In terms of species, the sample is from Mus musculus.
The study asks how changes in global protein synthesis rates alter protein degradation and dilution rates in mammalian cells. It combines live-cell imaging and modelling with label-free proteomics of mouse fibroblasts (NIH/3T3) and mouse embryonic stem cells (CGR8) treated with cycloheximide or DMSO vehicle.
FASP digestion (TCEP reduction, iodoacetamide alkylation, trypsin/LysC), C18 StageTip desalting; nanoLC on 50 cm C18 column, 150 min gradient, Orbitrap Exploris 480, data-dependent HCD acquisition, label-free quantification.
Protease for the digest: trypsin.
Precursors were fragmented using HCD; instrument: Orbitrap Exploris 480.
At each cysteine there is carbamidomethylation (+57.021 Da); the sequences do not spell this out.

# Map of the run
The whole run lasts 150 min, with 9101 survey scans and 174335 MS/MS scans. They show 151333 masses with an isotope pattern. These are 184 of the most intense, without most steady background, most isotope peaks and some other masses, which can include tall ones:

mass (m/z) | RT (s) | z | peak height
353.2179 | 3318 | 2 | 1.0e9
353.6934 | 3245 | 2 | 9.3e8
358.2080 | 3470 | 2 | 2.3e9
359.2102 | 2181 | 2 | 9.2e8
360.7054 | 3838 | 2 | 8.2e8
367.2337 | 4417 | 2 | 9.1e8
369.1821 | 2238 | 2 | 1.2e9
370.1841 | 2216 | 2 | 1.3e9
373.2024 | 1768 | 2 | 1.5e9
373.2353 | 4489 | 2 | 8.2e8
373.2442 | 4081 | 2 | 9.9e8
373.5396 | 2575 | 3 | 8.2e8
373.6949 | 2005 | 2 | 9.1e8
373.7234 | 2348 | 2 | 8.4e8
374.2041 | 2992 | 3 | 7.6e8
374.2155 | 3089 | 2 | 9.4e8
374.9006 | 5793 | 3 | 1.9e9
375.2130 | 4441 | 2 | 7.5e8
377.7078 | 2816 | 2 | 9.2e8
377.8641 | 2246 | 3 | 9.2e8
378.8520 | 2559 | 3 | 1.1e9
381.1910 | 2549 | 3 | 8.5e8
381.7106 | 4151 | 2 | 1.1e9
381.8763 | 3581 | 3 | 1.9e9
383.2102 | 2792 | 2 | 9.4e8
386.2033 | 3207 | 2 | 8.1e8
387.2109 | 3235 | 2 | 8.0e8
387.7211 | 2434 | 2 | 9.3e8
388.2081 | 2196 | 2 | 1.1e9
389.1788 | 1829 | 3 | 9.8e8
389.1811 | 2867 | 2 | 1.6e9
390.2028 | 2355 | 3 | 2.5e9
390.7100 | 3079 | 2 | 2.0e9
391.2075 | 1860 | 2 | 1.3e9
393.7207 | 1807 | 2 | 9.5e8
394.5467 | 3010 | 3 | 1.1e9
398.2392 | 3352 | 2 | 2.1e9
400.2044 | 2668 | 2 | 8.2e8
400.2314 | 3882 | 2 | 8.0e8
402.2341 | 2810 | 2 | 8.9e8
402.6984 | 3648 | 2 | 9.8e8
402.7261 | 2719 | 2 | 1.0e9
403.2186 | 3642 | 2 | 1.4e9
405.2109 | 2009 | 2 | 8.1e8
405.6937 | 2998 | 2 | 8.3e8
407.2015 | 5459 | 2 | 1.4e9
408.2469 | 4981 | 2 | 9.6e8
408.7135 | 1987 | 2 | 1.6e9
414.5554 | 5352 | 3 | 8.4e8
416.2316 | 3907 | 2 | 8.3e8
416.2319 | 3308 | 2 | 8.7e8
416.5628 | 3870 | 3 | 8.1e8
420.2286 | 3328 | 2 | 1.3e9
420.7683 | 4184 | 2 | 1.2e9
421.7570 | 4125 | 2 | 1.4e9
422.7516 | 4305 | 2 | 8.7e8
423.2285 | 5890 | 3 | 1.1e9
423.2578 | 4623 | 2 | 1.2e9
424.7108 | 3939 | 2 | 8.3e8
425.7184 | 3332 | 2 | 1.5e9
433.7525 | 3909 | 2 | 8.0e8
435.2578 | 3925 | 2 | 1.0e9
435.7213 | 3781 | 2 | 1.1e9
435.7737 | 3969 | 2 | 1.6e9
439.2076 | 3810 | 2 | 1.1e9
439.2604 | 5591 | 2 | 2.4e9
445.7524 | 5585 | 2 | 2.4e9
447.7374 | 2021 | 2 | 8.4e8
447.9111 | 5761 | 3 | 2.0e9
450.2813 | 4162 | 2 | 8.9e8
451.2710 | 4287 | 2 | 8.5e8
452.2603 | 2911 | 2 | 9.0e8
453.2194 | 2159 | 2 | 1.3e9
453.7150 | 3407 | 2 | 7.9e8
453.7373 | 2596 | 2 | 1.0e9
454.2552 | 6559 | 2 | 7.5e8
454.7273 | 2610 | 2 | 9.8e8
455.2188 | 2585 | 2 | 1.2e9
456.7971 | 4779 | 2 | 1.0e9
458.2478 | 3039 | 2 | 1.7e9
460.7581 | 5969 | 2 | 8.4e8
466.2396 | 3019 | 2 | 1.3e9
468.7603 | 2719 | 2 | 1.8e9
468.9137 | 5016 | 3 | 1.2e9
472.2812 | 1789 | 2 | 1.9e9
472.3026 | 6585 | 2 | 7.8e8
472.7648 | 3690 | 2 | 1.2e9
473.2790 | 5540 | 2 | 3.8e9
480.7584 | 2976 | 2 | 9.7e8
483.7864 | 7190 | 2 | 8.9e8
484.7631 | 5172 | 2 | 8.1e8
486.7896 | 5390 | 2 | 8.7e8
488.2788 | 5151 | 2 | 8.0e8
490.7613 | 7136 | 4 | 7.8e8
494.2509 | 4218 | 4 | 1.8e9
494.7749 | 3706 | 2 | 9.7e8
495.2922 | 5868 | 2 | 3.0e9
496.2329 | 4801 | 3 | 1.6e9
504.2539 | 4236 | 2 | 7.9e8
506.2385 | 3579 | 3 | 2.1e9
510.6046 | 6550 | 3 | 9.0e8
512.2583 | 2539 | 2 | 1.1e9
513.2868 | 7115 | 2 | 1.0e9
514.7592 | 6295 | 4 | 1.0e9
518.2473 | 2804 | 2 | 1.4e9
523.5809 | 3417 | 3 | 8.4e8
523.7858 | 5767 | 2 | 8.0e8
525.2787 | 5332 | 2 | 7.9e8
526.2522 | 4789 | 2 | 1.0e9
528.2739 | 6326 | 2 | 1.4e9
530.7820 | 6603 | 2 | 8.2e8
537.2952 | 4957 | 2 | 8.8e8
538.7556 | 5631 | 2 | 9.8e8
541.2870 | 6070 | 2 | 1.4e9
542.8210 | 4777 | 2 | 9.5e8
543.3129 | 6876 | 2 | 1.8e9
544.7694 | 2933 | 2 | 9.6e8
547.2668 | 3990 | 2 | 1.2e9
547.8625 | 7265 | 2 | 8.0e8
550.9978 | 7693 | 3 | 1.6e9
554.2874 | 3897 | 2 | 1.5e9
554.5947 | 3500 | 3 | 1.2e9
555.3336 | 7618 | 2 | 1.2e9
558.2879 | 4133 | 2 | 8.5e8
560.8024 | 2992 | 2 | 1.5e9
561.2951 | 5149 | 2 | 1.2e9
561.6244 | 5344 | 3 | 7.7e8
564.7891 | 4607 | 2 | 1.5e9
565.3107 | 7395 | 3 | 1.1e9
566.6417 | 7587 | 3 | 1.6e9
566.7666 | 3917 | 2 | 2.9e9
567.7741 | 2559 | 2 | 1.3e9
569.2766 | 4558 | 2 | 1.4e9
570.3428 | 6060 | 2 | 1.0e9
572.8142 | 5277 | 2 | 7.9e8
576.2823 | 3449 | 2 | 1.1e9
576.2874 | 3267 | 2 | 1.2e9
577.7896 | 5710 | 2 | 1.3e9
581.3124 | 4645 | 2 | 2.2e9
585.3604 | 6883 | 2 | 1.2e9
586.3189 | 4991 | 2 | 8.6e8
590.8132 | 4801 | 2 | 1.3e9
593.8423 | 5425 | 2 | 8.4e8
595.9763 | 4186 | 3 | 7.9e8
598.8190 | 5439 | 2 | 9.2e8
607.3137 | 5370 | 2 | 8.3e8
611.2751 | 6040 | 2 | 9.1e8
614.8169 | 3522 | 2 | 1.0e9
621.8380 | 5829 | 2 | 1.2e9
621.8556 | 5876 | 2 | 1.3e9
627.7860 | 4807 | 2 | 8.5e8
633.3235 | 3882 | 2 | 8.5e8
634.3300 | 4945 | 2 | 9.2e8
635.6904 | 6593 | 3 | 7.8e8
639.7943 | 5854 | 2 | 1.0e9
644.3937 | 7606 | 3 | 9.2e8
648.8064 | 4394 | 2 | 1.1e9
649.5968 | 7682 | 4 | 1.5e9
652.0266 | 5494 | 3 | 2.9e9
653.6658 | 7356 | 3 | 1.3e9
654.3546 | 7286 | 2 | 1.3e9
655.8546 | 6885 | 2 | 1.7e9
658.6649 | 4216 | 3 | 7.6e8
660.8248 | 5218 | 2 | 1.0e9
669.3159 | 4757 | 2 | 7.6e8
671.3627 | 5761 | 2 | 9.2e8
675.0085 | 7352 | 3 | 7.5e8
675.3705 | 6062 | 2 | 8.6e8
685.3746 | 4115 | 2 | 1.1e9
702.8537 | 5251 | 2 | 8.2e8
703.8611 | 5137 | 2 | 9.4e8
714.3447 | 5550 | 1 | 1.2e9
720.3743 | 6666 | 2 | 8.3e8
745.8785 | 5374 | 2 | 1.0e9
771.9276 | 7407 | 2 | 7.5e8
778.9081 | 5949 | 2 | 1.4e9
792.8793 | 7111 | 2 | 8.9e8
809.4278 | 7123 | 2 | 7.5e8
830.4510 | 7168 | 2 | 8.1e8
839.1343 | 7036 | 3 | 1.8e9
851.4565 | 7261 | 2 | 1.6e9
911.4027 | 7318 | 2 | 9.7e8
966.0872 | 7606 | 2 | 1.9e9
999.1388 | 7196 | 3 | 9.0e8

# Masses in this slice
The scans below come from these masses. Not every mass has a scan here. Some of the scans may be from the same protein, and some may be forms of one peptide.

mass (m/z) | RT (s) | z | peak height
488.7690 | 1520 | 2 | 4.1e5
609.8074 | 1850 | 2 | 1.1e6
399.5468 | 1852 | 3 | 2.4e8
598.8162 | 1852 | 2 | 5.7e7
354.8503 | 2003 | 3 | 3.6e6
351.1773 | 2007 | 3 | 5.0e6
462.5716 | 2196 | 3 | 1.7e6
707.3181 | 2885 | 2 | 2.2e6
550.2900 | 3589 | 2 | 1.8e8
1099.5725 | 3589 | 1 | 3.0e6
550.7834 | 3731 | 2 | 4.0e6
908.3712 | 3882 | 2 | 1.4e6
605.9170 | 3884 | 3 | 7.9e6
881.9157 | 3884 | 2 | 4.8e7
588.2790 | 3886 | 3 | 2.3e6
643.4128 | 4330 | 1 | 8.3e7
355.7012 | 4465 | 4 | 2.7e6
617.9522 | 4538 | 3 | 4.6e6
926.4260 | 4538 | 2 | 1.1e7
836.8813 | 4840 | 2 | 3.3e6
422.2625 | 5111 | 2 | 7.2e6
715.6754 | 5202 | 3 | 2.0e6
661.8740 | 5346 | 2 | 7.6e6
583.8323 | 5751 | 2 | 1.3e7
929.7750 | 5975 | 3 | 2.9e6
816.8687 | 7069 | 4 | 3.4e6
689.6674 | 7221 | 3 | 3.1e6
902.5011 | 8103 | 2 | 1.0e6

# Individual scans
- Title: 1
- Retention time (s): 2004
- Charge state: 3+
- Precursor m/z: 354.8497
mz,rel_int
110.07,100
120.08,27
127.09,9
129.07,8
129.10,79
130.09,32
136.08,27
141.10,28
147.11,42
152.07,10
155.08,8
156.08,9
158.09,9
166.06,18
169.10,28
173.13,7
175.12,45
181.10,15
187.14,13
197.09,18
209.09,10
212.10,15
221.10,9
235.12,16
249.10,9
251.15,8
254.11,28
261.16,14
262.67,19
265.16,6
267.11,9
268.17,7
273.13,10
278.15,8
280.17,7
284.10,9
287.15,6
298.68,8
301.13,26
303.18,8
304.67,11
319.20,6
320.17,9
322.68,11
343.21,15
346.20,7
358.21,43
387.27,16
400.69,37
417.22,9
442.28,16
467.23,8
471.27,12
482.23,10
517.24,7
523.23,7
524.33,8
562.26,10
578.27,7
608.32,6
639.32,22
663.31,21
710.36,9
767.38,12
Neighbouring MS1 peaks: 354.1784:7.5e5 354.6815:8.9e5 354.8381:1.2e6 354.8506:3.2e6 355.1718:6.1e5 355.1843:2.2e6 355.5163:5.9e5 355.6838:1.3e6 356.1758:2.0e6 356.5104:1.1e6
Best hit: VN(-nh3)VGAGSHPNK 0.75
Protein: Filamin-A (Flna, Q8BTM8), if the peptide is right
Peak assignments: 147.11 is y1, 261.16 is y2, 358.21 is y3, 639.32 is y6, 320.17 is y6++, 710.36 is y7, 767.38 is y8, 482.23 is y10++, 197.09 is b2, 129.10 is y1-H2O, 130.09 is y1-NH3, 278.15 is b3-H2O, 169.10 is a2, 268.17 is a3, 254.11 is N(-nh3)VG internal, 110.07 is imm H

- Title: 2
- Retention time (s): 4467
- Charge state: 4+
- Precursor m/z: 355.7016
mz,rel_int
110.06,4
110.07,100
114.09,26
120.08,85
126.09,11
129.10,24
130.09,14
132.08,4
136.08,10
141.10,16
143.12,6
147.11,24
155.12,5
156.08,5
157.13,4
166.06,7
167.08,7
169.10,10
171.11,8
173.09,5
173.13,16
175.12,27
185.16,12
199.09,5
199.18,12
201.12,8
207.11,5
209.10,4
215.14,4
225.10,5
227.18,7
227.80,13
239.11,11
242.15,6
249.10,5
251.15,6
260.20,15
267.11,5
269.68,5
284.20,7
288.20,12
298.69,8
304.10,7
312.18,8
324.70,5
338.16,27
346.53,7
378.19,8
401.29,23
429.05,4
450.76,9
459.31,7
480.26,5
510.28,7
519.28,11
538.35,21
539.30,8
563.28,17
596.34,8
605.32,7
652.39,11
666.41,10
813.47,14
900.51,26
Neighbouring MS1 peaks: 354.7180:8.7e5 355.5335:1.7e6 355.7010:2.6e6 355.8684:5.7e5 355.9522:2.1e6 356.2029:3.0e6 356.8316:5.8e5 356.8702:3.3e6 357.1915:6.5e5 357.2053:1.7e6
Best hit: LPATHSFQHLLR 0.99
Protein: Ras and Rab interactor 1 (Rin1, Q921Q7)
Peak assignments: 175.12 is y1, 288.20 is y2, 401.29 is y3, 538.35 is y4, 269.68 is y4++, 666.41 is y5, 813.47 is y6, 900.51 is y7, 450.76 is y7++, 519.28 is y8++, 346.53 is y8+++, 605.32 is y10++, 510.28 is y8-H2O++, 141.10 is PA-CO internal, 169.10 is PA internal, 173.09 is AT internal, 199.18 is LL-CO internal, 225.10 is HS internal, 227.18 is LL internal, 239.11 is TH internal, 251.15 is HL internal, 110.07 is imm H, 120.08 is imm F

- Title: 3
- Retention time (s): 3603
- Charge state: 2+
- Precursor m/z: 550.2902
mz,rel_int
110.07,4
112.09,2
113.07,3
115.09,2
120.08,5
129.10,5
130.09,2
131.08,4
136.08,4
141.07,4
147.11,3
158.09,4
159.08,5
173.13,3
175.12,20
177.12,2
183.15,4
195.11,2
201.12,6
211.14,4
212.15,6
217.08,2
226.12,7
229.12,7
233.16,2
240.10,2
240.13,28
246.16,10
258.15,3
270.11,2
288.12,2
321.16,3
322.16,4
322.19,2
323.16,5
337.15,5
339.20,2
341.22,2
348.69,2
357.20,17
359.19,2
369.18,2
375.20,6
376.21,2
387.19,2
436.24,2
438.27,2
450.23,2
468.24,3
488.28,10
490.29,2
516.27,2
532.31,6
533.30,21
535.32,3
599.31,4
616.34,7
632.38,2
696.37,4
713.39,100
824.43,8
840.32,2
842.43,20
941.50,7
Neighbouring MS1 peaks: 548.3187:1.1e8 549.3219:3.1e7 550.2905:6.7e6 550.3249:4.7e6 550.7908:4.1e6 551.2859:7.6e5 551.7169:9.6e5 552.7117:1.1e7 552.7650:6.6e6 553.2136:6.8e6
Best hit: GTVEPQLEAR 0.99
Protein: Filamin-A (Flna, Q8BTM8)
Peak assignments: 175.12 is y1, 246.16 is y2, 375.20 is y3, 488.28 is y4, 616.34 is y5, 713.39 is y6, 357.20 is y6++, 842.43 is y7, 941.50 is y8, 159.08 is b2, 258.15 is b3, 387.19 is b4, 158.09 is y1-NH3, 599.31 is y5-NH3, 696.37 is y6-NH3, 348.69 is y6-NH3++, 824.43 is y7-H2O, 141.07 is b2-H2O, 240.13 is b3-H2O, 369.18 is b4-H2O, 131.08 is a2, 359.19 is a4, 173.13 is TV-CO internal, 201.12 is TV internal, 226.12 is PQ internal, 229.12 is VE internal, 339.20 is PQL internal, 468.24 is EPQL internal, 112.09 is imm R-NH3

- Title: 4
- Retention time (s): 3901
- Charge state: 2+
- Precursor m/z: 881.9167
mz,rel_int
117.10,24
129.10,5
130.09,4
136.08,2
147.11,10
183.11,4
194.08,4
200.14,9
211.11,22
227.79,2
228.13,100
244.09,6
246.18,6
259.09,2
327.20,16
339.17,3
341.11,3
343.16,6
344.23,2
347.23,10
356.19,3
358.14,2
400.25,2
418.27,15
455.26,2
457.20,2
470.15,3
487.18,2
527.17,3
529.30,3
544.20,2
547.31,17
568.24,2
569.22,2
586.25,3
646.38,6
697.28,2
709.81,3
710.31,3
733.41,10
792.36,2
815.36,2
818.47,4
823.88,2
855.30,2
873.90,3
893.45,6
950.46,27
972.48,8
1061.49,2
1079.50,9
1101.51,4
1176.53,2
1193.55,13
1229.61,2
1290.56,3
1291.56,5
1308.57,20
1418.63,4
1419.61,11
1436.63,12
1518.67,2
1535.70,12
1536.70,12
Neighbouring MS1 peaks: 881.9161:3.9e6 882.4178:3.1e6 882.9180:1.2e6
Best hit: VQVQDNEGCSVEATVK 0.99
Protein: Filamin-A (Flna, Q8BTM8)
Peak assignments: 147.11 is y1, 246.18 is y2, 347.23 is y3, 418.27 is y4, 547.31 is y5, 646.38 is y6, 733.41 is y7, 893.45 is y8, 950.46 is y9, 1079.50 is y10, 1193.55 is y11, 1308.57 is y12, 1436.63 is y13, 1535.70 is y14, 228.13 is b2, 327.20 is b3, 455.26 is b4, 129.10 is y1-H2O, 130.09 is y1-NH3, 400.25 is y4-H2O, 529.30 is y5-H2O, 1061.49 is y10-H2O, 1290.56 is y12-H2O, 1291.56 is y12-NH3, 1419.61 is y13-NH3, 709.81 is y13-H2O++, 1518.67 is y14-NH3, 823.88 is y15-NH3++, 211.11 is b2-NH3, 200.14 is a2, 244.09 is QD internal, 343.16 is VQD internal, 356.19 is QVQ internal, 358.14 is QDN internal, 457.20 is VQDN internal, 487.18 is QDNE internal, 710.31 is y13-H2O++ iso1, 1536.70 is y14 iso1

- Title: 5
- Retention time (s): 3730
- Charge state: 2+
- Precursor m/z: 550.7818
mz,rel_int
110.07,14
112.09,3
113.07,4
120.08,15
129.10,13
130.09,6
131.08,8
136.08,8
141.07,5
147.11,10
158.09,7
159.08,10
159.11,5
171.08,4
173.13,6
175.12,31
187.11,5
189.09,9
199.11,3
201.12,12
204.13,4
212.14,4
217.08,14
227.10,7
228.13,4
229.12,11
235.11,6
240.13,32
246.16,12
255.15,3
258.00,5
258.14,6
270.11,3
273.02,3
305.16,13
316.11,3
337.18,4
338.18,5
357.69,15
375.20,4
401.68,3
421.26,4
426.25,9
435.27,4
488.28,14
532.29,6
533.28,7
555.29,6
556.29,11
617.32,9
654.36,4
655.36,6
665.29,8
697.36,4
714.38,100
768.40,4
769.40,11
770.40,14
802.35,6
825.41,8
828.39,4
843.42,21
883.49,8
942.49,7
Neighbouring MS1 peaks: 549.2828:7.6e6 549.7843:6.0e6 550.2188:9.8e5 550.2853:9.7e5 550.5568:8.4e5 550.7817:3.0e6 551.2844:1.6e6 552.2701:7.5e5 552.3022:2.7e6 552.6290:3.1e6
Relative to scan 3, this peptide measures about 0.98 Da heavier. Shared peaks include that scan's b2, b3, y1, y2, y3 and y4. Shifted by that mass, divided by the ion's charge: that scan's y5 to 617.32, y6 to 714.38, y6++ to 357.69, y7 to 843.42, y8 to 942.49.
Best hit: GTVEPQ(deam)LEAR 0.99
Protein: Filamin-A (Flna, Q8BTM8)
Peak assignments: 175.12 is y1, 246.16 is y2, 375.20 is y3, 488.28 is y4, 617.32 is y5, 714.38 is y6, 357.69 is y6++, 843.42 is y7, 942.49 is y8, 159.08 is b2, 258.14 is b3, 158.09 is y1-NH3, 697.36 is y6-NH3, 825.41 is y7-H2O, 141.07 is b2-H2O, 240.13 is b3-H2O, 131.08 is a2, 173.13 is TV-CO internal, 199.11 is EP-CO internal, 201.12 is TV internal, 227.10 is EP internal, 229.12 is VE internal, 112.09 is imm R-NH3

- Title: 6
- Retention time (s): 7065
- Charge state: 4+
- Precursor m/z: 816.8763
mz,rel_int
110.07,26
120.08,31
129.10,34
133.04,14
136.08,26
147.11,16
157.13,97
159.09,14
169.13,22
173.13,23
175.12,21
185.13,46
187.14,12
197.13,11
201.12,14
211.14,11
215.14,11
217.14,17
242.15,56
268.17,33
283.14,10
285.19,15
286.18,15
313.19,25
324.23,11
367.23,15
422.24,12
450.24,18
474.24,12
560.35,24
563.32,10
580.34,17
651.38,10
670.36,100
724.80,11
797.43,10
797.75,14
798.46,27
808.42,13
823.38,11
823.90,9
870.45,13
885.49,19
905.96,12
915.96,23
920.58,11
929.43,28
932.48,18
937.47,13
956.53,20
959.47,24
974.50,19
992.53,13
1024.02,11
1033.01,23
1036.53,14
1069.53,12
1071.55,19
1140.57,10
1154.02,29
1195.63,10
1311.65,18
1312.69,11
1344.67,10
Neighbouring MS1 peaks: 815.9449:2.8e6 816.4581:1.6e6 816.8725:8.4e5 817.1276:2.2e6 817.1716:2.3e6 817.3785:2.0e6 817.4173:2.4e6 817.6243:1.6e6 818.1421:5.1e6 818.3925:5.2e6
Best hit: ALGALVDSCAPGLCPDWDSWDASKPVNNAR plus a sodium ion in place of a proton (+21.982 Da), site not determined 0.40
Protein: Filamin-A (Flna, Q8BTM8), if the peptide is right
Peak assignments: 175.12 is y1, 474.24 is y4, 670.36 is y6, 798.46 is y7, 885.49 is y8, 956.53 is y9, 1071.55 is y10, 1344.67 is y12, 823.38 is y14++, 929.43 is y16++, 185.13 is b2, 242.15 is b3, 313.19 is b4, 157.13 is a2, 285.19 is a4, 268.17 is PGL internal, 133.04 is imm C(cam), 159.09 is imm W

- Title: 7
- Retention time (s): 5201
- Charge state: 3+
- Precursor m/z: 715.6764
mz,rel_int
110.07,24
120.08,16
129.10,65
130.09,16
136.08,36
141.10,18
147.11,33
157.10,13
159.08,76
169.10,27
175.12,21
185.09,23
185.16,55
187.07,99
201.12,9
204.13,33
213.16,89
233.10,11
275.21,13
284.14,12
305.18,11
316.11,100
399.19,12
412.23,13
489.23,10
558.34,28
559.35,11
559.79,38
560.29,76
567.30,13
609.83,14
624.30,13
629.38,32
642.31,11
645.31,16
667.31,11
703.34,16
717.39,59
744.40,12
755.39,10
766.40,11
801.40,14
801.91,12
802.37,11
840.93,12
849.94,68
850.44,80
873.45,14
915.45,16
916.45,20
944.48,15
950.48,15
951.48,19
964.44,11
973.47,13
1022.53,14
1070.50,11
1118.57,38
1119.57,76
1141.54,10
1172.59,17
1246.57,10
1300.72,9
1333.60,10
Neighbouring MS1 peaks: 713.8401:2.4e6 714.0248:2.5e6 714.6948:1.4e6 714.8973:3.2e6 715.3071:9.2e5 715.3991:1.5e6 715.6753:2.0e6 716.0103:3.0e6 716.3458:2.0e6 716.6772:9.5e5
Best hit: DAEMPATEKDLAEDAPWKK 0.99
Protein: Filamin-A (Flna, Q8BTM8)
Peak assignments: 147.11 is y1, 275.21 is y2, 558.34 is y4, 629.38 is y5, 744.40 is y6, 873.45 is y7, 944.48 is y8, 1172.59 is y10, 849.94 is y15++, 915.45 is y16++, 187.07 is b2, 316.11 is b3, 129.10 is y1-H2O, 130.09 is y1-NH3, 840.93 is y15-H2O++, 159.08 is a2, 399.19 is PATE internal, 412.23 is PWK internal, 850.44 is y15++ iso1

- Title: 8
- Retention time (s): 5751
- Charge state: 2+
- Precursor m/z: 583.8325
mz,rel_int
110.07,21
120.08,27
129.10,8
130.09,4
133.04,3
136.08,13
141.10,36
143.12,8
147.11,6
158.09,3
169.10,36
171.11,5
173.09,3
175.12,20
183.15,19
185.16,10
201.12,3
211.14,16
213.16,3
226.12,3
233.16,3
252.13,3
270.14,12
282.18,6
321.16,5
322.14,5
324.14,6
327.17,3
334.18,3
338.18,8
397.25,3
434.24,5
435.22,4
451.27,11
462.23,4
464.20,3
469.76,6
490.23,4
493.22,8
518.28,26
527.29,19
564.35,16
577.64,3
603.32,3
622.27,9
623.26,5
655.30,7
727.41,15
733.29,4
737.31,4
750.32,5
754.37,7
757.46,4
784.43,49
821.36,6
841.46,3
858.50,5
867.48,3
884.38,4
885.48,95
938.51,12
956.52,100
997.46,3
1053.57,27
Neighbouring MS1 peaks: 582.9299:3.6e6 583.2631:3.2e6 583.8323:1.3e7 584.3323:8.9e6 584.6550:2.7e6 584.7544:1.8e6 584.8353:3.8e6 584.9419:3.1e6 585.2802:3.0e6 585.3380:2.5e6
Best hit: LPATGYLIYR 0.99
Protein: Ras and Rab interactor 1 (Rin1, Q921Q7)
Peak assignments: 175.12 is y1, 338.18 is y2, 451.27 is y3, 564.35 is y4, 727.41 is y5, 784.43 is y6, 885.48 is y7, 956.52 is y8, 1053.57 is y9, 527.29 is y9++, 211.14 is b2, 282.18 is b3, 603.32 is b6, 158.09 is y1-NH3, 321.16 is y2-NH3, 434.24 is y3-NH3, 867.48 is y7-H2O, 938.51 is y8-H2O, 469.76 is y8-H2O++, 518.28 is y9-H2O++, 183.15 is a2, 141.10 is PA-CO internal, 169.10 is PA internal, 173.09 is AT internal, 270.14 is PAT internal, 322.14 is TGY internal, 327.17 is PATG internal, 334.18 is GYL internal, 435.22 is TGYL internal, 490.23 is PATGY internal, 136.08 is imm Y
Apparently also in the isolation window: TSDFNTFLAQEGCTR (3+), giving 493.22 is y4, 750.32 is y6, 821.36 is y7, 997.46 is b9

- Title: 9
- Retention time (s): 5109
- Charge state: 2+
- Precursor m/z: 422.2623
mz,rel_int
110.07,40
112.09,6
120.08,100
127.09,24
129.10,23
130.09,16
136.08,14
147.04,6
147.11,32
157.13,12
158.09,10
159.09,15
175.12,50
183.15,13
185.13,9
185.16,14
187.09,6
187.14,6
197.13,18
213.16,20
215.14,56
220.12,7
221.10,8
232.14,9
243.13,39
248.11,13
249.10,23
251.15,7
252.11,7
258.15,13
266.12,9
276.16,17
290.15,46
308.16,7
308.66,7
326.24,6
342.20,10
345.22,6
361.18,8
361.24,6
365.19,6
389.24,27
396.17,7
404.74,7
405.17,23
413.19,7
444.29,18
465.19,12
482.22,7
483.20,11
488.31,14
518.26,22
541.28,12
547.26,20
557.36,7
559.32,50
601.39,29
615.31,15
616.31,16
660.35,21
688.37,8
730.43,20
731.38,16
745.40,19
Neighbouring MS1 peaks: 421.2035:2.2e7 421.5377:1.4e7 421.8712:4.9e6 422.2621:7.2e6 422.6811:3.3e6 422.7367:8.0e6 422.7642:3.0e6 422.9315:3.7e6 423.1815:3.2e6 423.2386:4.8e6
Best hit: LELVLEK 0.85; LELVIEK 0.15
Leucine and isoleucine cannot be told apart here.
Protein: Ras and Rab interactor 1 (Rin1, Q921Q7) (or a close relative)
Peak assignments for the first candidate: 147.11 is y1, 276.16 is y2, 389.24 is y3, 488.31 is y4, 601.39 is y5, 730.43 is y6, 243.13 is b2, 129.10 is y1-H2O, 130.09 is y1-NH3, 258.15 is y2-H2O, 215.14 is a2, 326.24 is LVL internal, 342.20 is ELV internal
Apparently also in the isolation window: QHFSFPLDDR (3+), giving 175.12 is y1, 266.12 is b2, 290.15 is y2, 405.17 is y3, 413.19 is b3, 518.26 is y4, 615.31 is y5

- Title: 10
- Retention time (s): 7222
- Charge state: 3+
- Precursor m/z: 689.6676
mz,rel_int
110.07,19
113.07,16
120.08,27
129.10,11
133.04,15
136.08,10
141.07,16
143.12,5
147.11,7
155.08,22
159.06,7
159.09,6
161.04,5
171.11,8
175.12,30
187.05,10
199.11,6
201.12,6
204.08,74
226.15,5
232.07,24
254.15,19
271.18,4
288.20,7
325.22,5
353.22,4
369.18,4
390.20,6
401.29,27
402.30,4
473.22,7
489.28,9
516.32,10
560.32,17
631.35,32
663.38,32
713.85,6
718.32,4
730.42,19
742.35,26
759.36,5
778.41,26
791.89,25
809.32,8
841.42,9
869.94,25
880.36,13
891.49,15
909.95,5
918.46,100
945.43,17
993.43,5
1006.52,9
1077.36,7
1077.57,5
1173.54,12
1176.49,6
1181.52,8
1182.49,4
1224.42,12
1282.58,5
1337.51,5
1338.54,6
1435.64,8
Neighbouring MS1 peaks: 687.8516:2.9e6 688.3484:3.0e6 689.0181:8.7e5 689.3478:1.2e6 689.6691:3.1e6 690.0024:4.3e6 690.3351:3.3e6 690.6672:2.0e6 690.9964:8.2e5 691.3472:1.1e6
Best hit: CAPGVVGPTEADIDFDIIR + a sodium ion in place of a proton (+21.982 Da) (site open) 0.90
Protein: Filamin-A (Flna, Q8BTM8)
Peak assignments: 175.12 is y1, 288.20 is y2, 401.29 is y3, 516.32 is y4, 663.38 is y5, 778.41 is y6, 891.49 is y7, 1006.52 is y8, 713.85 is y12++, 742.35 is y13++, 791.89 is y14++, 841.42 is y15++, 869.94 is y16++, 918.46 is y17++, 232.07 is b2, 1176.49 is b12, 271.18 is y2-NH3, 909.95 is y17-NH3++, 133.04 is a1, 204.08 is a2, 155.08 is PG internal, 171.11 is PT-CO internal, 199.11 is PT internal, 254.15 is PGV internal, 353.22 is PGVV internal, 120.08 is imm F

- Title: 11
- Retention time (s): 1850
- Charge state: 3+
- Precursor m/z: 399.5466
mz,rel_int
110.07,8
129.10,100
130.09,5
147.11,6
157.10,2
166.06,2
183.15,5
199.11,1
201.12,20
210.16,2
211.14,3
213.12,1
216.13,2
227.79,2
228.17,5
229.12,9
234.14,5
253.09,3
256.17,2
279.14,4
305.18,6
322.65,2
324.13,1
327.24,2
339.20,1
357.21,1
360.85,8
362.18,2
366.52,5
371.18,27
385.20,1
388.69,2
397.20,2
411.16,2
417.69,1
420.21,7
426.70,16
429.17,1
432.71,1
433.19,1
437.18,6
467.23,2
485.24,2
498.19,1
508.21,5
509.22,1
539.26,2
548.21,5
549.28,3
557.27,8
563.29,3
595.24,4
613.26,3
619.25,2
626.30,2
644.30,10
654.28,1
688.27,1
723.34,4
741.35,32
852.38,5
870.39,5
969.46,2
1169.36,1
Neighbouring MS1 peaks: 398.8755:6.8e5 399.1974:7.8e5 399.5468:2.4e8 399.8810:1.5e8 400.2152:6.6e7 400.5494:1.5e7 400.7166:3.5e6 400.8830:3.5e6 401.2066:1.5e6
Best hit: VKVEPSHDASK 0.99
Protein: Filamin-A (Flna, Q8BTM8)
Peak assignments: 147.11 is y1, 234.14 is y2, 305.18 is y3, 420.21 is y4, 557.27 is y5, 279.14 is y5++, 644.30 is y6, 322.65 is y6++, 741.35 is y7, 371.18 is y7++, 870.39 is y8, 969.46 is y9, 485.24 is y9++, 549.28 is y10++, 366.52 is y10+++, 228.17 is b2, 327.24 is b3, 129.10 is y1-H2O, 130.09 is y1-NH3, 216.13 is y2-H2O, 539.26 is y5-H2O, 723.34 is y7-H2O, 362.18 is y7-H2O++, 852.38 is y8-H2O, 426.70 is y8-H2O++, 210.16 is b2-H2O, 211.14 is b2-NH3, 201.12 is VE-CO internal, 229.12 is VE internal, 253.09 is HD internal, 324.13 is HDA internal, 339.20 is KVE-H2O internal, 357.21 is KVE internal, 411.16 is SHDA internal, 437.18 is PSHD internal, 508.21 is PSHDA internal, 595.24 is PSHDAS internal, 110.07 is imm H

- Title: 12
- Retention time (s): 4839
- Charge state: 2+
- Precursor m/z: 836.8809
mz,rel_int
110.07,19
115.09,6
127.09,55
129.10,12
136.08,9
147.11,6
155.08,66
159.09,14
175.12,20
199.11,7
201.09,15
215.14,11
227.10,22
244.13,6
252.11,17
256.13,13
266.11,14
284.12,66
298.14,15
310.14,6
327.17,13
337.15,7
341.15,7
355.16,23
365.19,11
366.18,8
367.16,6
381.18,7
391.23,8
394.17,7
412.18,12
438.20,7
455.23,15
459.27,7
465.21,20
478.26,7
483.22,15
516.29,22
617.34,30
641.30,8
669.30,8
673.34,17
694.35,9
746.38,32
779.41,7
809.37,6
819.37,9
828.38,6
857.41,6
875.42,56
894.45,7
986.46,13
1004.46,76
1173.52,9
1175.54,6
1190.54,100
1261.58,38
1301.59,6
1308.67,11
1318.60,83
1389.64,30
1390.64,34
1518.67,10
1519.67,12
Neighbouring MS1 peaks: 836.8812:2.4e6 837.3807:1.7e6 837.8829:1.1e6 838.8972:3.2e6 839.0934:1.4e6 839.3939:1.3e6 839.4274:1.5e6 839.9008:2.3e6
Best hit: GPEAGAWEEETGGLNR 0.99
Protein: Ras and Rab interactor 1 (Rin1, Q921Q7)
Peak assignments: 175.12 is y1, 459.27 is y4, 516.29 is y5, 617.34 is y6, 746.38 is y7, 875.42 is y8, 1004.46 is y9, 1190.54 is y10, 1261.58 is y11, 1318.60 is y12, 1389.64 is y13, 1518.67 is y14, 155.08 is b2, 284.12 is b3, 355.16 is b4, 412.18 is b5, 483.22 is b6, 669.30 is b7, 857.41 is y8-H2O, 986.46 is y9-H2O, 1173.52 is y10-NH3, 266.11 is b3-H2O, 337.15 is b4-H2O, 394.17 is b5-H2O, 465.21 is b6-H2O, 127.09 is a2, 256.13 is a3, 327.17 is a4, 455.23 is a6, 641.30 is a7, 199.11 is PE-CO internal, 201.09 is EA internal, 227.10 is PE internal, 298.14 is PEA internal, 159.09 is imm W, 1390.64 is y13 iso1, 1519.67 is y14 iso1

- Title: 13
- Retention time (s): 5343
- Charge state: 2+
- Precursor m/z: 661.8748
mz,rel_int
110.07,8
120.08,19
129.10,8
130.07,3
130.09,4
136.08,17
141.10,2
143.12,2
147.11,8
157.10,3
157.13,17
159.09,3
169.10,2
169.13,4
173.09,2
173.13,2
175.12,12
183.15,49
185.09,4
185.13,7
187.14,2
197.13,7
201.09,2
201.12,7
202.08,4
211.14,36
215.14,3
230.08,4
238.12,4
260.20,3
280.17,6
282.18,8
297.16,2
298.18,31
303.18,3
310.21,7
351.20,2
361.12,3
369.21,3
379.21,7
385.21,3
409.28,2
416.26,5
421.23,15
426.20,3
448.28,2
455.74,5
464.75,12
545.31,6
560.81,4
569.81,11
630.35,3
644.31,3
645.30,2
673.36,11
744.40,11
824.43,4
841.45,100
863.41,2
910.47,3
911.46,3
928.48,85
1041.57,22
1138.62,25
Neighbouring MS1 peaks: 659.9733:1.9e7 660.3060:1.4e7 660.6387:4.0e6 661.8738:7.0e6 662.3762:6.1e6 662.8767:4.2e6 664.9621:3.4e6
Best hit: ALPLSPAQELQR 0.99
Protein: Ras and Rab interactor 1 (Rin1, Q921Q7)
Peak assignments: 175.12 is y1, 303.18 is y2, 416.26 is y3, 545.31 is y4, 673.36 is y5, 744.40 is y6, 841.45 is y7, 421.23 is y7++, 928.48 is y8, 464.75 is y8++, 1041.57 is y9, 1138.62 is y10, 569.81 is y10++, 185.13 is b2, 282.18 is b3, 824.43 is y7-NH3, 910.47 is y8-H2O, 911.46 is y8-NH3, 455.74 is y8-H2O++, 560.81 is y10-H2O++, 157.13 is a2, 141.10 is PA-CO internal, 157.10 is SP-CO internal, 169.10 is PA internal, 173.13 is LS-CO internal, 183.15 is LP-CO internal, 185.09 is SP internal, 201.12 is LS internal, 211.14 is LP internal, 280.17 is PLS-H2O internal, 297.16 is PAQ internal, 298.18 is PLS internal, 369.21 is LSPA internal, 426.20 is PAQE internal

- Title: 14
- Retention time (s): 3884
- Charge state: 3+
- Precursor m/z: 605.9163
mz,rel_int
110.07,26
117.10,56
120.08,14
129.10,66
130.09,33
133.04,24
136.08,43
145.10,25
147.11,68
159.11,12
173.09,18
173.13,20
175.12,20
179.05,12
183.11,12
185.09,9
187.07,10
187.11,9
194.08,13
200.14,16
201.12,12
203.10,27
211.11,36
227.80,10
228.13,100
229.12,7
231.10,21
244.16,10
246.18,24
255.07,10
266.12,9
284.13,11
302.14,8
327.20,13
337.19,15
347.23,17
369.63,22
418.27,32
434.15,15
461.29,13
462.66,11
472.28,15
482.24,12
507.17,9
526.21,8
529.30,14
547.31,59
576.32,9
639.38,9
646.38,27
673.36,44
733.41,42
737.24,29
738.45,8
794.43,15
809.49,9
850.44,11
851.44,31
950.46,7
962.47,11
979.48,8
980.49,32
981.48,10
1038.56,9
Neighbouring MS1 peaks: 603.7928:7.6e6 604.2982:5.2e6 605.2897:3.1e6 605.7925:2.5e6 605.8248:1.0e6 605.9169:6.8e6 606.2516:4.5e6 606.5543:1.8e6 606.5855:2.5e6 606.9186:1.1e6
Relative to scan 4, this peptide measures about 52.91 Da heavier. The peaks in common include that scan's y1, y2, y3, y4, y5, y6, y7 and y9.
Best hit: VQVQDNEGCSVEATVK + an iron(III) ion in place of three protons (+52.911 Da) (site open) 0.90
Protein: Filamin-A (Flna, Q8BTM8)
Peak assignments: 147.11 is y1, 246.18 is y2, 347.23 is y3, 418.27 is y4, 547.31 is y5, 646.38 is y6, 733.41 is y7, 950.46 is y9, 228.13 is b2, 327.20 is b3, 737.24 is b6, 129.10 is y1-H2O, 130.09 is y1-NH3, 201.12 is y4-NH3++, 529.30 is y5-H2O, 211.11 is b2-NH3, 200.14 is a2, 284.13 is EAT-H2O internal, 302.14 is EAT internal, 133.04 is imm C(cam)

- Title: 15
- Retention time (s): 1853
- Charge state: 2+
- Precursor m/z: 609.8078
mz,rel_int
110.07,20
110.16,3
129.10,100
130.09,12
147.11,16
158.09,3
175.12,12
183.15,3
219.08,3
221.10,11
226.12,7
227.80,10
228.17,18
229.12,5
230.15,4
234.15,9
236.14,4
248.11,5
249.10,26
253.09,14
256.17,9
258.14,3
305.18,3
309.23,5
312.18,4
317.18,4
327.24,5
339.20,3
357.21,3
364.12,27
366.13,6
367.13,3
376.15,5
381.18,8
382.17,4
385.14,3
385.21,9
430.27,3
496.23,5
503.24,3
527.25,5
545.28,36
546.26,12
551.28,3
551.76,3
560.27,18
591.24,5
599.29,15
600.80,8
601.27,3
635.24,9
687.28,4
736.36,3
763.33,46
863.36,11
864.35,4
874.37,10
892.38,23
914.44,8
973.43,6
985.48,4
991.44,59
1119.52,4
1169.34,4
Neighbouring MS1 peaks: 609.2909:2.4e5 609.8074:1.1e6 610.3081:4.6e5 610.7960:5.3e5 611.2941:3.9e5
Against scan 11, this peptide measures about 21.98 Da heavier. The peaks in common include scan 11's b2, b3, y1, y2 and y3. Moved by the same mass, divided by the ion's charge: that scan's y7 to 763.33, y7++ to 382.17, y8 to 892.38, y9 to 991.44, y9++ to 496.23.
Best hit: VKVEPSHDASK plus a sodium ion in place of a proton (+21.982 Da), site not determined 0.90
Protein: Filamin-A (Flna, Q8BTM8)
Peak assignments: 147.11 is y1, 234.15 is y2, 305.18 is y3, 763.33 is y7, 382.17 is y7++, 892.38 is y8, 991.44 is y9, 496.23 is y9++, 1119.52 is y10, 560.27 is y10++, 228.17 is b2, 327.24 is b3, 914.44 is b8, 985.48 is b9, 129.10 is y1-H2O, 130.09 is y1-NH3, 874.37 is y8-H2O, 973.43 is y9-H2O, 551.76 is y10-NH3++, 309.23 is b3-H2O, 600.80 is precursor-H2O++, 229.12 is VE internal, 339.20 is KVE-H2O internal, 357.21 is KVE internal, 110.07 is imm H

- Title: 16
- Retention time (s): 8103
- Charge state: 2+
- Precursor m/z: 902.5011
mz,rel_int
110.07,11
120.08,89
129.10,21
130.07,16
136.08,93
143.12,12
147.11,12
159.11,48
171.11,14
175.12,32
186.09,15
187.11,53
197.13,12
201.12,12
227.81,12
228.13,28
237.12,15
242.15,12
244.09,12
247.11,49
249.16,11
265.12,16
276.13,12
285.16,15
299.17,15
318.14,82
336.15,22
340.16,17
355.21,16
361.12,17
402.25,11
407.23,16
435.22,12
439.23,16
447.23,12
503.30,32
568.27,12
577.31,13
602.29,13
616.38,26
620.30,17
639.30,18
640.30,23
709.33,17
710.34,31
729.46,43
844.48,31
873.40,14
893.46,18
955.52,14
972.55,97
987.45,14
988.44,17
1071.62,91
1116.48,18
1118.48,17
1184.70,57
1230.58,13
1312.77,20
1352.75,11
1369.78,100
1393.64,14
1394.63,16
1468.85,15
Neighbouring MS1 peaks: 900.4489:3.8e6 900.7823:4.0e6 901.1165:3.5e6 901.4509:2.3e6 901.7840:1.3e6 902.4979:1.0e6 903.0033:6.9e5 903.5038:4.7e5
Best hit: YTAVGQLVQDLLTQVR 0.99
Protein: Ras and Rab interactor 1 (Rin1, Q921Q7)
Peak assignments: 175.12 is y1, 402.25 is y3, 503.30 is y4, 616.38 is y5, 729.46 is y6, 844.48 is y7, 972.55 is y8, 1071.62 is y9, 1184.70 is y10, 1312.77 is y11, 1369.78 is y12, 1468.85 is y13, 265.12 is b2, 336.15 is b3, 435.22 is b4, 620.30 is b6, 955.52 is y8-NH3, 1352.75 is y12-NH3, 247.11 is b2-H2O, 318.14 is b3-H2O, 602.29 is b6-H2O, 237.12 is a2, 407.23 is a4, 143.12 is AV-CO internal, 171.11 is AV internal, 186.09 is GQ internal, 228.13 is VQ internal, 242.15 is QL internal, 244.09 is QD internal, 285.16 is VGQ internal, 299.17 is GQL internal, 136.08 is imm Y

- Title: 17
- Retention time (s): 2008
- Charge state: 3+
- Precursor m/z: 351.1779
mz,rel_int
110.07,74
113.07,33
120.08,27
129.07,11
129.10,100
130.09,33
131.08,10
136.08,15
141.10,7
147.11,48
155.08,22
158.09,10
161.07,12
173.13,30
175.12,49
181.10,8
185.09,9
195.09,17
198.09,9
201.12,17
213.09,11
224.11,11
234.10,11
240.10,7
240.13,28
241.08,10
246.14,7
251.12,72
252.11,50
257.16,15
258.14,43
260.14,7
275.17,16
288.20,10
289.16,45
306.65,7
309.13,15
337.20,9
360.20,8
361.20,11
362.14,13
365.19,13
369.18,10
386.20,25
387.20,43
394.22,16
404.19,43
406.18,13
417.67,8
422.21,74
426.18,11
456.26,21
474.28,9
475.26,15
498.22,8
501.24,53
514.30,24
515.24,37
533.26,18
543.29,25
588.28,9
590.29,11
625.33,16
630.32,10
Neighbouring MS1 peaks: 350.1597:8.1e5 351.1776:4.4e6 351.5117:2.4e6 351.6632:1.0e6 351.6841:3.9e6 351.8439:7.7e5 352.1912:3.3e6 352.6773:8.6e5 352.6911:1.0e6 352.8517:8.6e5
Best hit: GGHIGPEEQK 0.99
Protein: Ras and Rab interactor 1 (Rin1, Q921Q7)
Peak assignments: 147.11 is y1, 275.17 is y2, 533.26 is y4, 630.32 is y5, 252.11 is b3, 365.19 is b4, 422.21 is b5, 260.14 is b6++, 129.10 is y1-H2O, 130.09 is y1-NH3, 257.16 is y2-H2O, 258.14 is y2-NH3, 386.20 is y3-H2O, 515.24 is y4-H2O, 306.65 is y5-H2O++, 234.10 is b3-H2O, 224.11 is a3, 337.20 is a4, 394.22 is a5, 110.07 is imm H

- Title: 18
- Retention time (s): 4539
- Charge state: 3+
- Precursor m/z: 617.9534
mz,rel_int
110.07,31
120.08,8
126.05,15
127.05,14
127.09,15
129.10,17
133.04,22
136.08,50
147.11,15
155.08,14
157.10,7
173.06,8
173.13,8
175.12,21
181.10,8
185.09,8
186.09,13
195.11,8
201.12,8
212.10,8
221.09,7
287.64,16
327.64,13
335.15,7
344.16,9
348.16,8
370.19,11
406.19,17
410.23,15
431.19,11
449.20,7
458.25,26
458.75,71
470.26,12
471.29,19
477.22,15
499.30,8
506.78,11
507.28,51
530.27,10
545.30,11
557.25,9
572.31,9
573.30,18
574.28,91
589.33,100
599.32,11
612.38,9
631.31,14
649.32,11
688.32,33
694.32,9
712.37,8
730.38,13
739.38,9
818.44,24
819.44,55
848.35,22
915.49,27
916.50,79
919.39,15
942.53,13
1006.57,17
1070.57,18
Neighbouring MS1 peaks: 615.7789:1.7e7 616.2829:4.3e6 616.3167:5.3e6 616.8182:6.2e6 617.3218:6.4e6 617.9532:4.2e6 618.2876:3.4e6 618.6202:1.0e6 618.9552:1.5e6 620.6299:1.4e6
Best hit: SPYTVTVGQACNPAACR 0.99
Protein: Filamin-A (Flna, Q8BTM8)
Peak assignments: 175.12 is y1, 335.15 is y2, 406.19 is y3, 477.22 is y4, 574.28 is y5, 287.64 is y5++, 688.32 is y6, 848.35 is y7, 919.39 is y8, 185.09 is b2, 348.16 is b3, 449.20 is b4, 649.32 is b6, 557.25 is y5-NH3, 431.19 is b4-H2O, 530.27 is b5-H2O, 631.31 is b6-H2O, 730.38 is b7-H2O, 157.10 is a2, 133.04 is imm C(cam), 136.08 is imm Y

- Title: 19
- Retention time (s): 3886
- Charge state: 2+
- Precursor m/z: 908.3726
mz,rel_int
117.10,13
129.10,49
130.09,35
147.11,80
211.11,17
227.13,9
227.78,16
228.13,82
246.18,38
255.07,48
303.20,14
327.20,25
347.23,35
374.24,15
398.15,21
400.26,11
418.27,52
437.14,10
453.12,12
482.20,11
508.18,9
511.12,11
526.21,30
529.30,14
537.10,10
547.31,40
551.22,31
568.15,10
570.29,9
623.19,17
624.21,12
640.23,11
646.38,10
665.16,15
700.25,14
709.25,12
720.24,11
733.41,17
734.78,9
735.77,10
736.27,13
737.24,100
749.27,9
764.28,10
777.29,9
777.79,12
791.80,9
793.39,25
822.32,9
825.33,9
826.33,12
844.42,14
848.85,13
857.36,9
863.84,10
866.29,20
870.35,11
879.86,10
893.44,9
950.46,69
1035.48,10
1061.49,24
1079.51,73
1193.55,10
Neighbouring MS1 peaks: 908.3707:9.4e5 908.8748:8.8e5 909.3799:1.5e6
The same neutral mass as scan 14, at another charge and at about the same time. The peaks in common include that scan's y1, y2, y3, y4, y5, y6, y7 and y9.
Best hit: VQVQDNEGCSVEATVK with an iron(III) ion in place of three protons (+52.911 Da) (unlocalised) 0.90
Protein: Filamin-A (Flna, Q8BTM8)
Peak assignments: 147.11 is y1, 246.18 is y2, 347.23 is y3, 418.27 is y4, 547.31 is y5, 646.38 is y6, 733.41 is y7, 893.44 is y8, 950.46 is y9, 1079.51 is y10, 1193.55 is y11, 228.13 is b2, 327.20 is b3, 623.19 is b5, 737.24 is b6, 866.29 is b7, 129.10 is y1-H2O, 130.09 is y1-NH3, 400.26 is y4-H2O, 529.30 is y5-H2O, 1061.49 is y10-H2O, 736.27 is y13-H2O++, 211.11 is b2-NH3

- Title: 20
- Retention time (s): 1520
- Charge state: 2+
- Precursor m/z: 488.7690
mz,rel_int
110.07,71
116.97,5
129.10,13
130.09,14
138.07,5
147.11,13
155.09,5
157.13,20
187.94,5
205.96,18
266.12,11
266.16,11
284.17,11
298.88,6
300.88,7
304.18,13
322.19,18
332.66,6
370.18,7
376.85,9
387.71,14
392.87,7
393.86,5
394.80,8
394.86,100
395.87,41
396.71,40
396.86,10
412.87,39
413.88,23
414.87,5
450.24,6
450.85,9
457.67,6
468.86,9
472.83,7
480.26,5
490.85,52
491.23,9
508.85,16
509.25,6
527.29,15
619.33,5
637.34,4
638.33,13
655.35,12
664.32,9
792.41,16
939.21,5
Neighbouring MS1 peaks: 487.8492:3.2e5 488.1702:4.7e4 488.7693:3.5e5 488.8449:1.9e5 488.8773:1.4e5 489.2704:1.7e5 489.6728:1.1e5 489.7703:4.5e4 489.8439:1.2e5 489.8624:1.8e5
Best hit: AIHQAATHK 0.99
Protein: Ras and Rab interactor 1 (Rin1, Q921Q7)
Peak assignments: 147.11 is y1, 284.17 is y2, 527.29 is y5, 655.35 is y6, 792.41 is y7, 396.71 is y7++, 322.19 is b3, 450.24 is b4, 129.10 is y1-H2O, 130.09 is y1-NH3, 266.16 is y2-H2O, 637.34 is y6-H2O, 638.33 is y6-NH3, 304.18 is b3-H2O, 157.13 is a2, 110.07 is imm H

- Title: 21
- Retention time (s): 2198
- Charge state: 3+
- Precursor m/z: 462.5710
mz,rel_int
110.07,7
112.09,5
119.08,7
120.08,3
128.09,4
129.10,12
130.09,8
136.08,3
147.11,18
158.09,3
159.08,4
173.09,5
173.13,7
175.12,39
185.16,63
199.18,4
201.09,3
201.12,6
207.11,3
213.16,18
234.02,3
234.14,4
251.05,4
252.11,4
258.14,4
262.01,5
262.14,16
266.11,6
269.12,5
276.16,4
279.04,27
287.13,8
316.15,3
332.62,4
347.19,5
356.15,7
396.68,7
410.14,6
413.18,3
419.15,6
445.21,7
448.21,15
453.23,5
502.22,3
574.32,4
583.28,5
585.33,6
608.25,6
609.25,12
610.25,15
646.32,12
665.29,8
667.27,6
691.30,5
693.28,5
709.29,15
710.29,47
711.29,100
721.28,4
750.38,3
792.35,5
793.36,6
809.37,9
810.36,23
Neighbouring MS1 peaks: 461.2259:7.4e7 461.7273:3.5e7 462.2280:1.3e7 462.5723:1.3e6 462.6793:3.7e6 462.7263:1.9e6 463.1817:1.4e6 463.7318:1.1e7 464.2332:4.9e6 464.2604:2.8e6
Best hit: AERPETQGAVAEK 0.90
Protein: Ras and Rab interactor 1 (Rin1, Q921Q7)
Peak assignments: 147.11 is y1, 276.16 is y2, 347.19 is y3, 574.32 is y6, 201.09 is b2, 583.28 is b5, 129.10 is y1-H2O, 130.09 is y1-NH3, 258.14 is y2-H2O, 173.09 is a2, 112.09 is imm R-NH3

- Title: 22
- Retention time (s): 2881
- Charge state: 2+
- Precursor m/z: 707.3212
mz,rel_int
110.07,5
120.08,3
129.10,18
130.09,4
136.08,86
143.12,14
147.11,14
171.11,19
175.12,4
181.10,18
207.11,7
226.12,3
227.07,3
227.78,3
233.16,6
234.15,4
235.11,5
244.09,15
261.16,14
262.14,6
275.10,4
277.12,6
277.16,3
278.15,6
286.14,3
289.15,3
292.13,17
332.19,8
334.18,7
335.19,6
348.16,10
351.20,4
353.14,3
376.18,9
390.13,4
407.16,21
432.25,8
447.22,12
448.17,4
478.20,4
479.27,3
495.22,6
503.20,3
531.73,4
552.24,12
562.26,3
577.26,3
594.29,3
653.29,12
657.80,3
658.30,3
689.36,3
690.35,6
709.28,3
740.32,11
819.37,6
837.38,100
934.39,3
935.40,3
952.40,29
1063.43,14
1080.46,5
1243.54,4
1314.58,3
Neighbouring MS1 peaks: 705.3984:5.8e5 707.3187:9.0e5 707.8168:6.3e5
Best hit: VAYQDPSTGCTSK 0.99
Protein: Ras and Rab interactor 1 (Rin1, Q921Q7)
Peak assignments: 147.11 is y1, 234.15 is y2, 335.19 is y3, 495.22 is y4, 552.24 is y5, 653.29 is y6, 740.32 is y7, 837.38 is y8, 952.40 is y9, 1080.46 is y10, 1243.54 is y11, 171.11 is b2, 334.18 is b3, 577.26 is b5, 129.10 is y1-H2O, 130.09 is y1-NH3, 478.20 is y4-NH3, 819.37 is y8-H2O, 934.39 is y9-H2O, 1063.43 is y10-NH3, 531.73 is y10-H2O++, 143.12 is a2, 207.11 is AY-CO internal, 235.11 is AY internal, 244.09 is QD internal, 286.14 is PST internal, 292.13 is YQ internal, 407.16 is YQD internal, 503.20 is PSTGC internal, 136.08 is imm Y, 935.40 is y9-H2O iso1

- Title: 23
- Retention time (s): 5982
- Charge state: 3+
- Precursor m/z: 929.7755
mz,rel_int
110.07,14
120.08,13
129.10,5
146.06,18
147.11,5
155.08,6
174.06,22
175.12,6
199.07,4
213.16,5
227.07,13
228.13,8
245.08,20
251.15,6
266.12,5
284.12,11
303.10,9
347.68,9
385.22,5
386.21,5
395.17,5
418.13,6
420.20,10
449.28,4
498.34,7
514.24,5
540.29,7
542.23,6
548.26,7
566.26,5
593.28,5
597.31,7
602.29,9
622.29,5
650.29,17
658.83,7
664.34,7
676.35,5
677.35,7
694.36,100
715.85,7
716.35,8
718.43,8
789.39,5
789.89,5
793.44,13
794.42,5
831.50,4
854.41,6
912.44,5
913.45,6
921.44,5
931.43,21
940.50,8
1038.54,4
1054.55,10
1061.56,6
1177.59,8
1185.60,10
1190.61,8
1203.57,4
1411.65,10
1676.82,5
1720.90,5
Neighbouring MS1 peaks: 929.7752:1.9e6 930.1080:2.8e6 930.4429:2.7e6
Best hit: (ac)-MEDPGETGAHPLGATNLNFVPGHQQK 0.90
Protein: Ras and Rab interactor 1 (Rin1, Q921Q7)
Peak assignments: 147.11 is y1, 597.31 is y5, 694.36 is y6, 347.68 is y6++, 793.44 is y7, 940.50 is y8, 1054.55 is y9, 1720.90 is y16, 1185.60 is y23++, 174.06 is b1, 303.10 is b2, 418.13 is b3, 129.10 is y1-H2O, 385.22 is y3-H2O, 386.21 is y3-NH3, 146.06 is a1, 155.08 is PG internal, 227.07 is ED-H2O internal, 228.13 is NL internal, 245.08 is ED internal, 266.12 is HQ internal, 284.12 is PGE internal, 420.20 is PGHQ internal, 548.26 is PGHQQ internal, 110.07 is imm H, 120.08 is imm F

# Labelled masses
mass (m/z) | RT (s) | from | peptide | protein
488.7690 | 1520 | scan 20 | AIHQAATHK | Rin1
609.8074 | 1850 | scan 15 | VKVEPSHDASK with a sodium ion in place of a proton (+21.982 Da); the site is not settled | Flna
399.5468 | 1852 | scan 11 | VKVEPSHDASK | Flna
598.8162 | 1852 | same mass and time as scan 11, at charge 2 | VKVEPSHDASK | Flna
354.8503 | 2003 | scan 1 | VN(-nh3)VGAGSHPNK (uncertain) | Flna, if the peptide is right
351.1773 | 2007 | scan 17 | GGHIGPEEQK | Rin1
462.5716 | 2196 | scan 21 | AERPETQGAVAEK | Rin1
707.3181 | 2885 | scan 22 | VAYQDPSTGCTSK | Rin1
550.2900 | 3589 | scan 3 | GTVEPQLEAR | Flna
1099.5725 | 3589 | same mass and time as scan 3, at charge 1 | GTVEPQLEAR | Flna
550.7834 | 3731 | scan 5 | GTVEPQ(deam)LEAR | Flna
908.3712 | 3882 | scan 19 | VQVQDNEGCSVEATVK and an iron(III) ion in place of three protons (+52.911 Da), position not fixed by the fragments | Flna
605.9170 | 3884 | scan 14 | VQVQDNEGCSVEATVK with an iron(III) ion in place of three protons (+52.911 Da); the site is not settled | Flna
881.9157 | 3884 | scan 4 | VQVQDNEGCSVEATVK | Flna
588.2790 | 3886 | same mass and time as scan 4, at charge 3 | VQVQDNEGCSVEATVK | Flna
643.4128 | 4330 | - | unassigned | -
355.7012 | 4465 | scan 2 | LPATHSFQHLLR | Rin1
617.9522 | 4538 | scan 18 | SPYTVTVGQACNPAACR | Flna
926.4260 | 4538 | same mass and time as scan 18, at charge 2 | SPYTVTVGQACNPAACR | Flna
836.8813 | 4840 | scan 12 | GPEAGAWEEETGGLNR | Rin1
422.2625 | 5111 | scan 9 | LELVLEK | Rin1 (or a close relative)
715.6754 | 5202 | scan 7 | DAEMPATEKDLAEDAPWKK | Flna
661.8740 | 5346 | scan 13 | ALPLSPAQELQR | Rin1
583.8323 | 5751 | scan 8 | LPATGYLIYR | Rin1
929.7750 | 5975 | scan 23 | (ac)-MEDPGETGAHPLGATNLNFVPGHQQK | Rin1
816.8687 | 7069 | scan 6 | ALGALVDSCAPGLCPDWDSWDASKPVNNAR with a sodium ion in place of a proton (+21.982 Da); the site is not settled (only a guess) | Flna, if the peptide is right
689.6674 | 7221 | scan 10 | CAPGVVGPTEADIDFDIIR, carrying a sodium ion in place of a proton (+21.982 Da) at an undetermined site | Flna
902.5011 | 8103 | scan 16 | YTAVGQLVQDLLTQVR | Rin1

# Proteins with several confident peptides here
- Scans 2, 8, 9, 12, 13, 16, 17, 20, 21, 22 and 23: 11 peptides of Ras and Rab interactor 1 (Rin1, Q921Q7). These scans cover residues 1-26, 152-160, 365-380, 417-423, 586-597, 607-631, 682-691, 693-705, 712-727 and 745-754 of its 763 residues. 1 of the peptides could also come from a close relative.
- Scans 3, 4, 5, 7, 10, 11, 14, 15, 18 and 19: 6 peptides of Filamin-A (Flna, Q8BTM8). These scans cover residues 25-43, 428-437, 468-484, 709-724, 810-828 and 864-874 of its 2647 residues. Scans 1 and 6 may belong here too.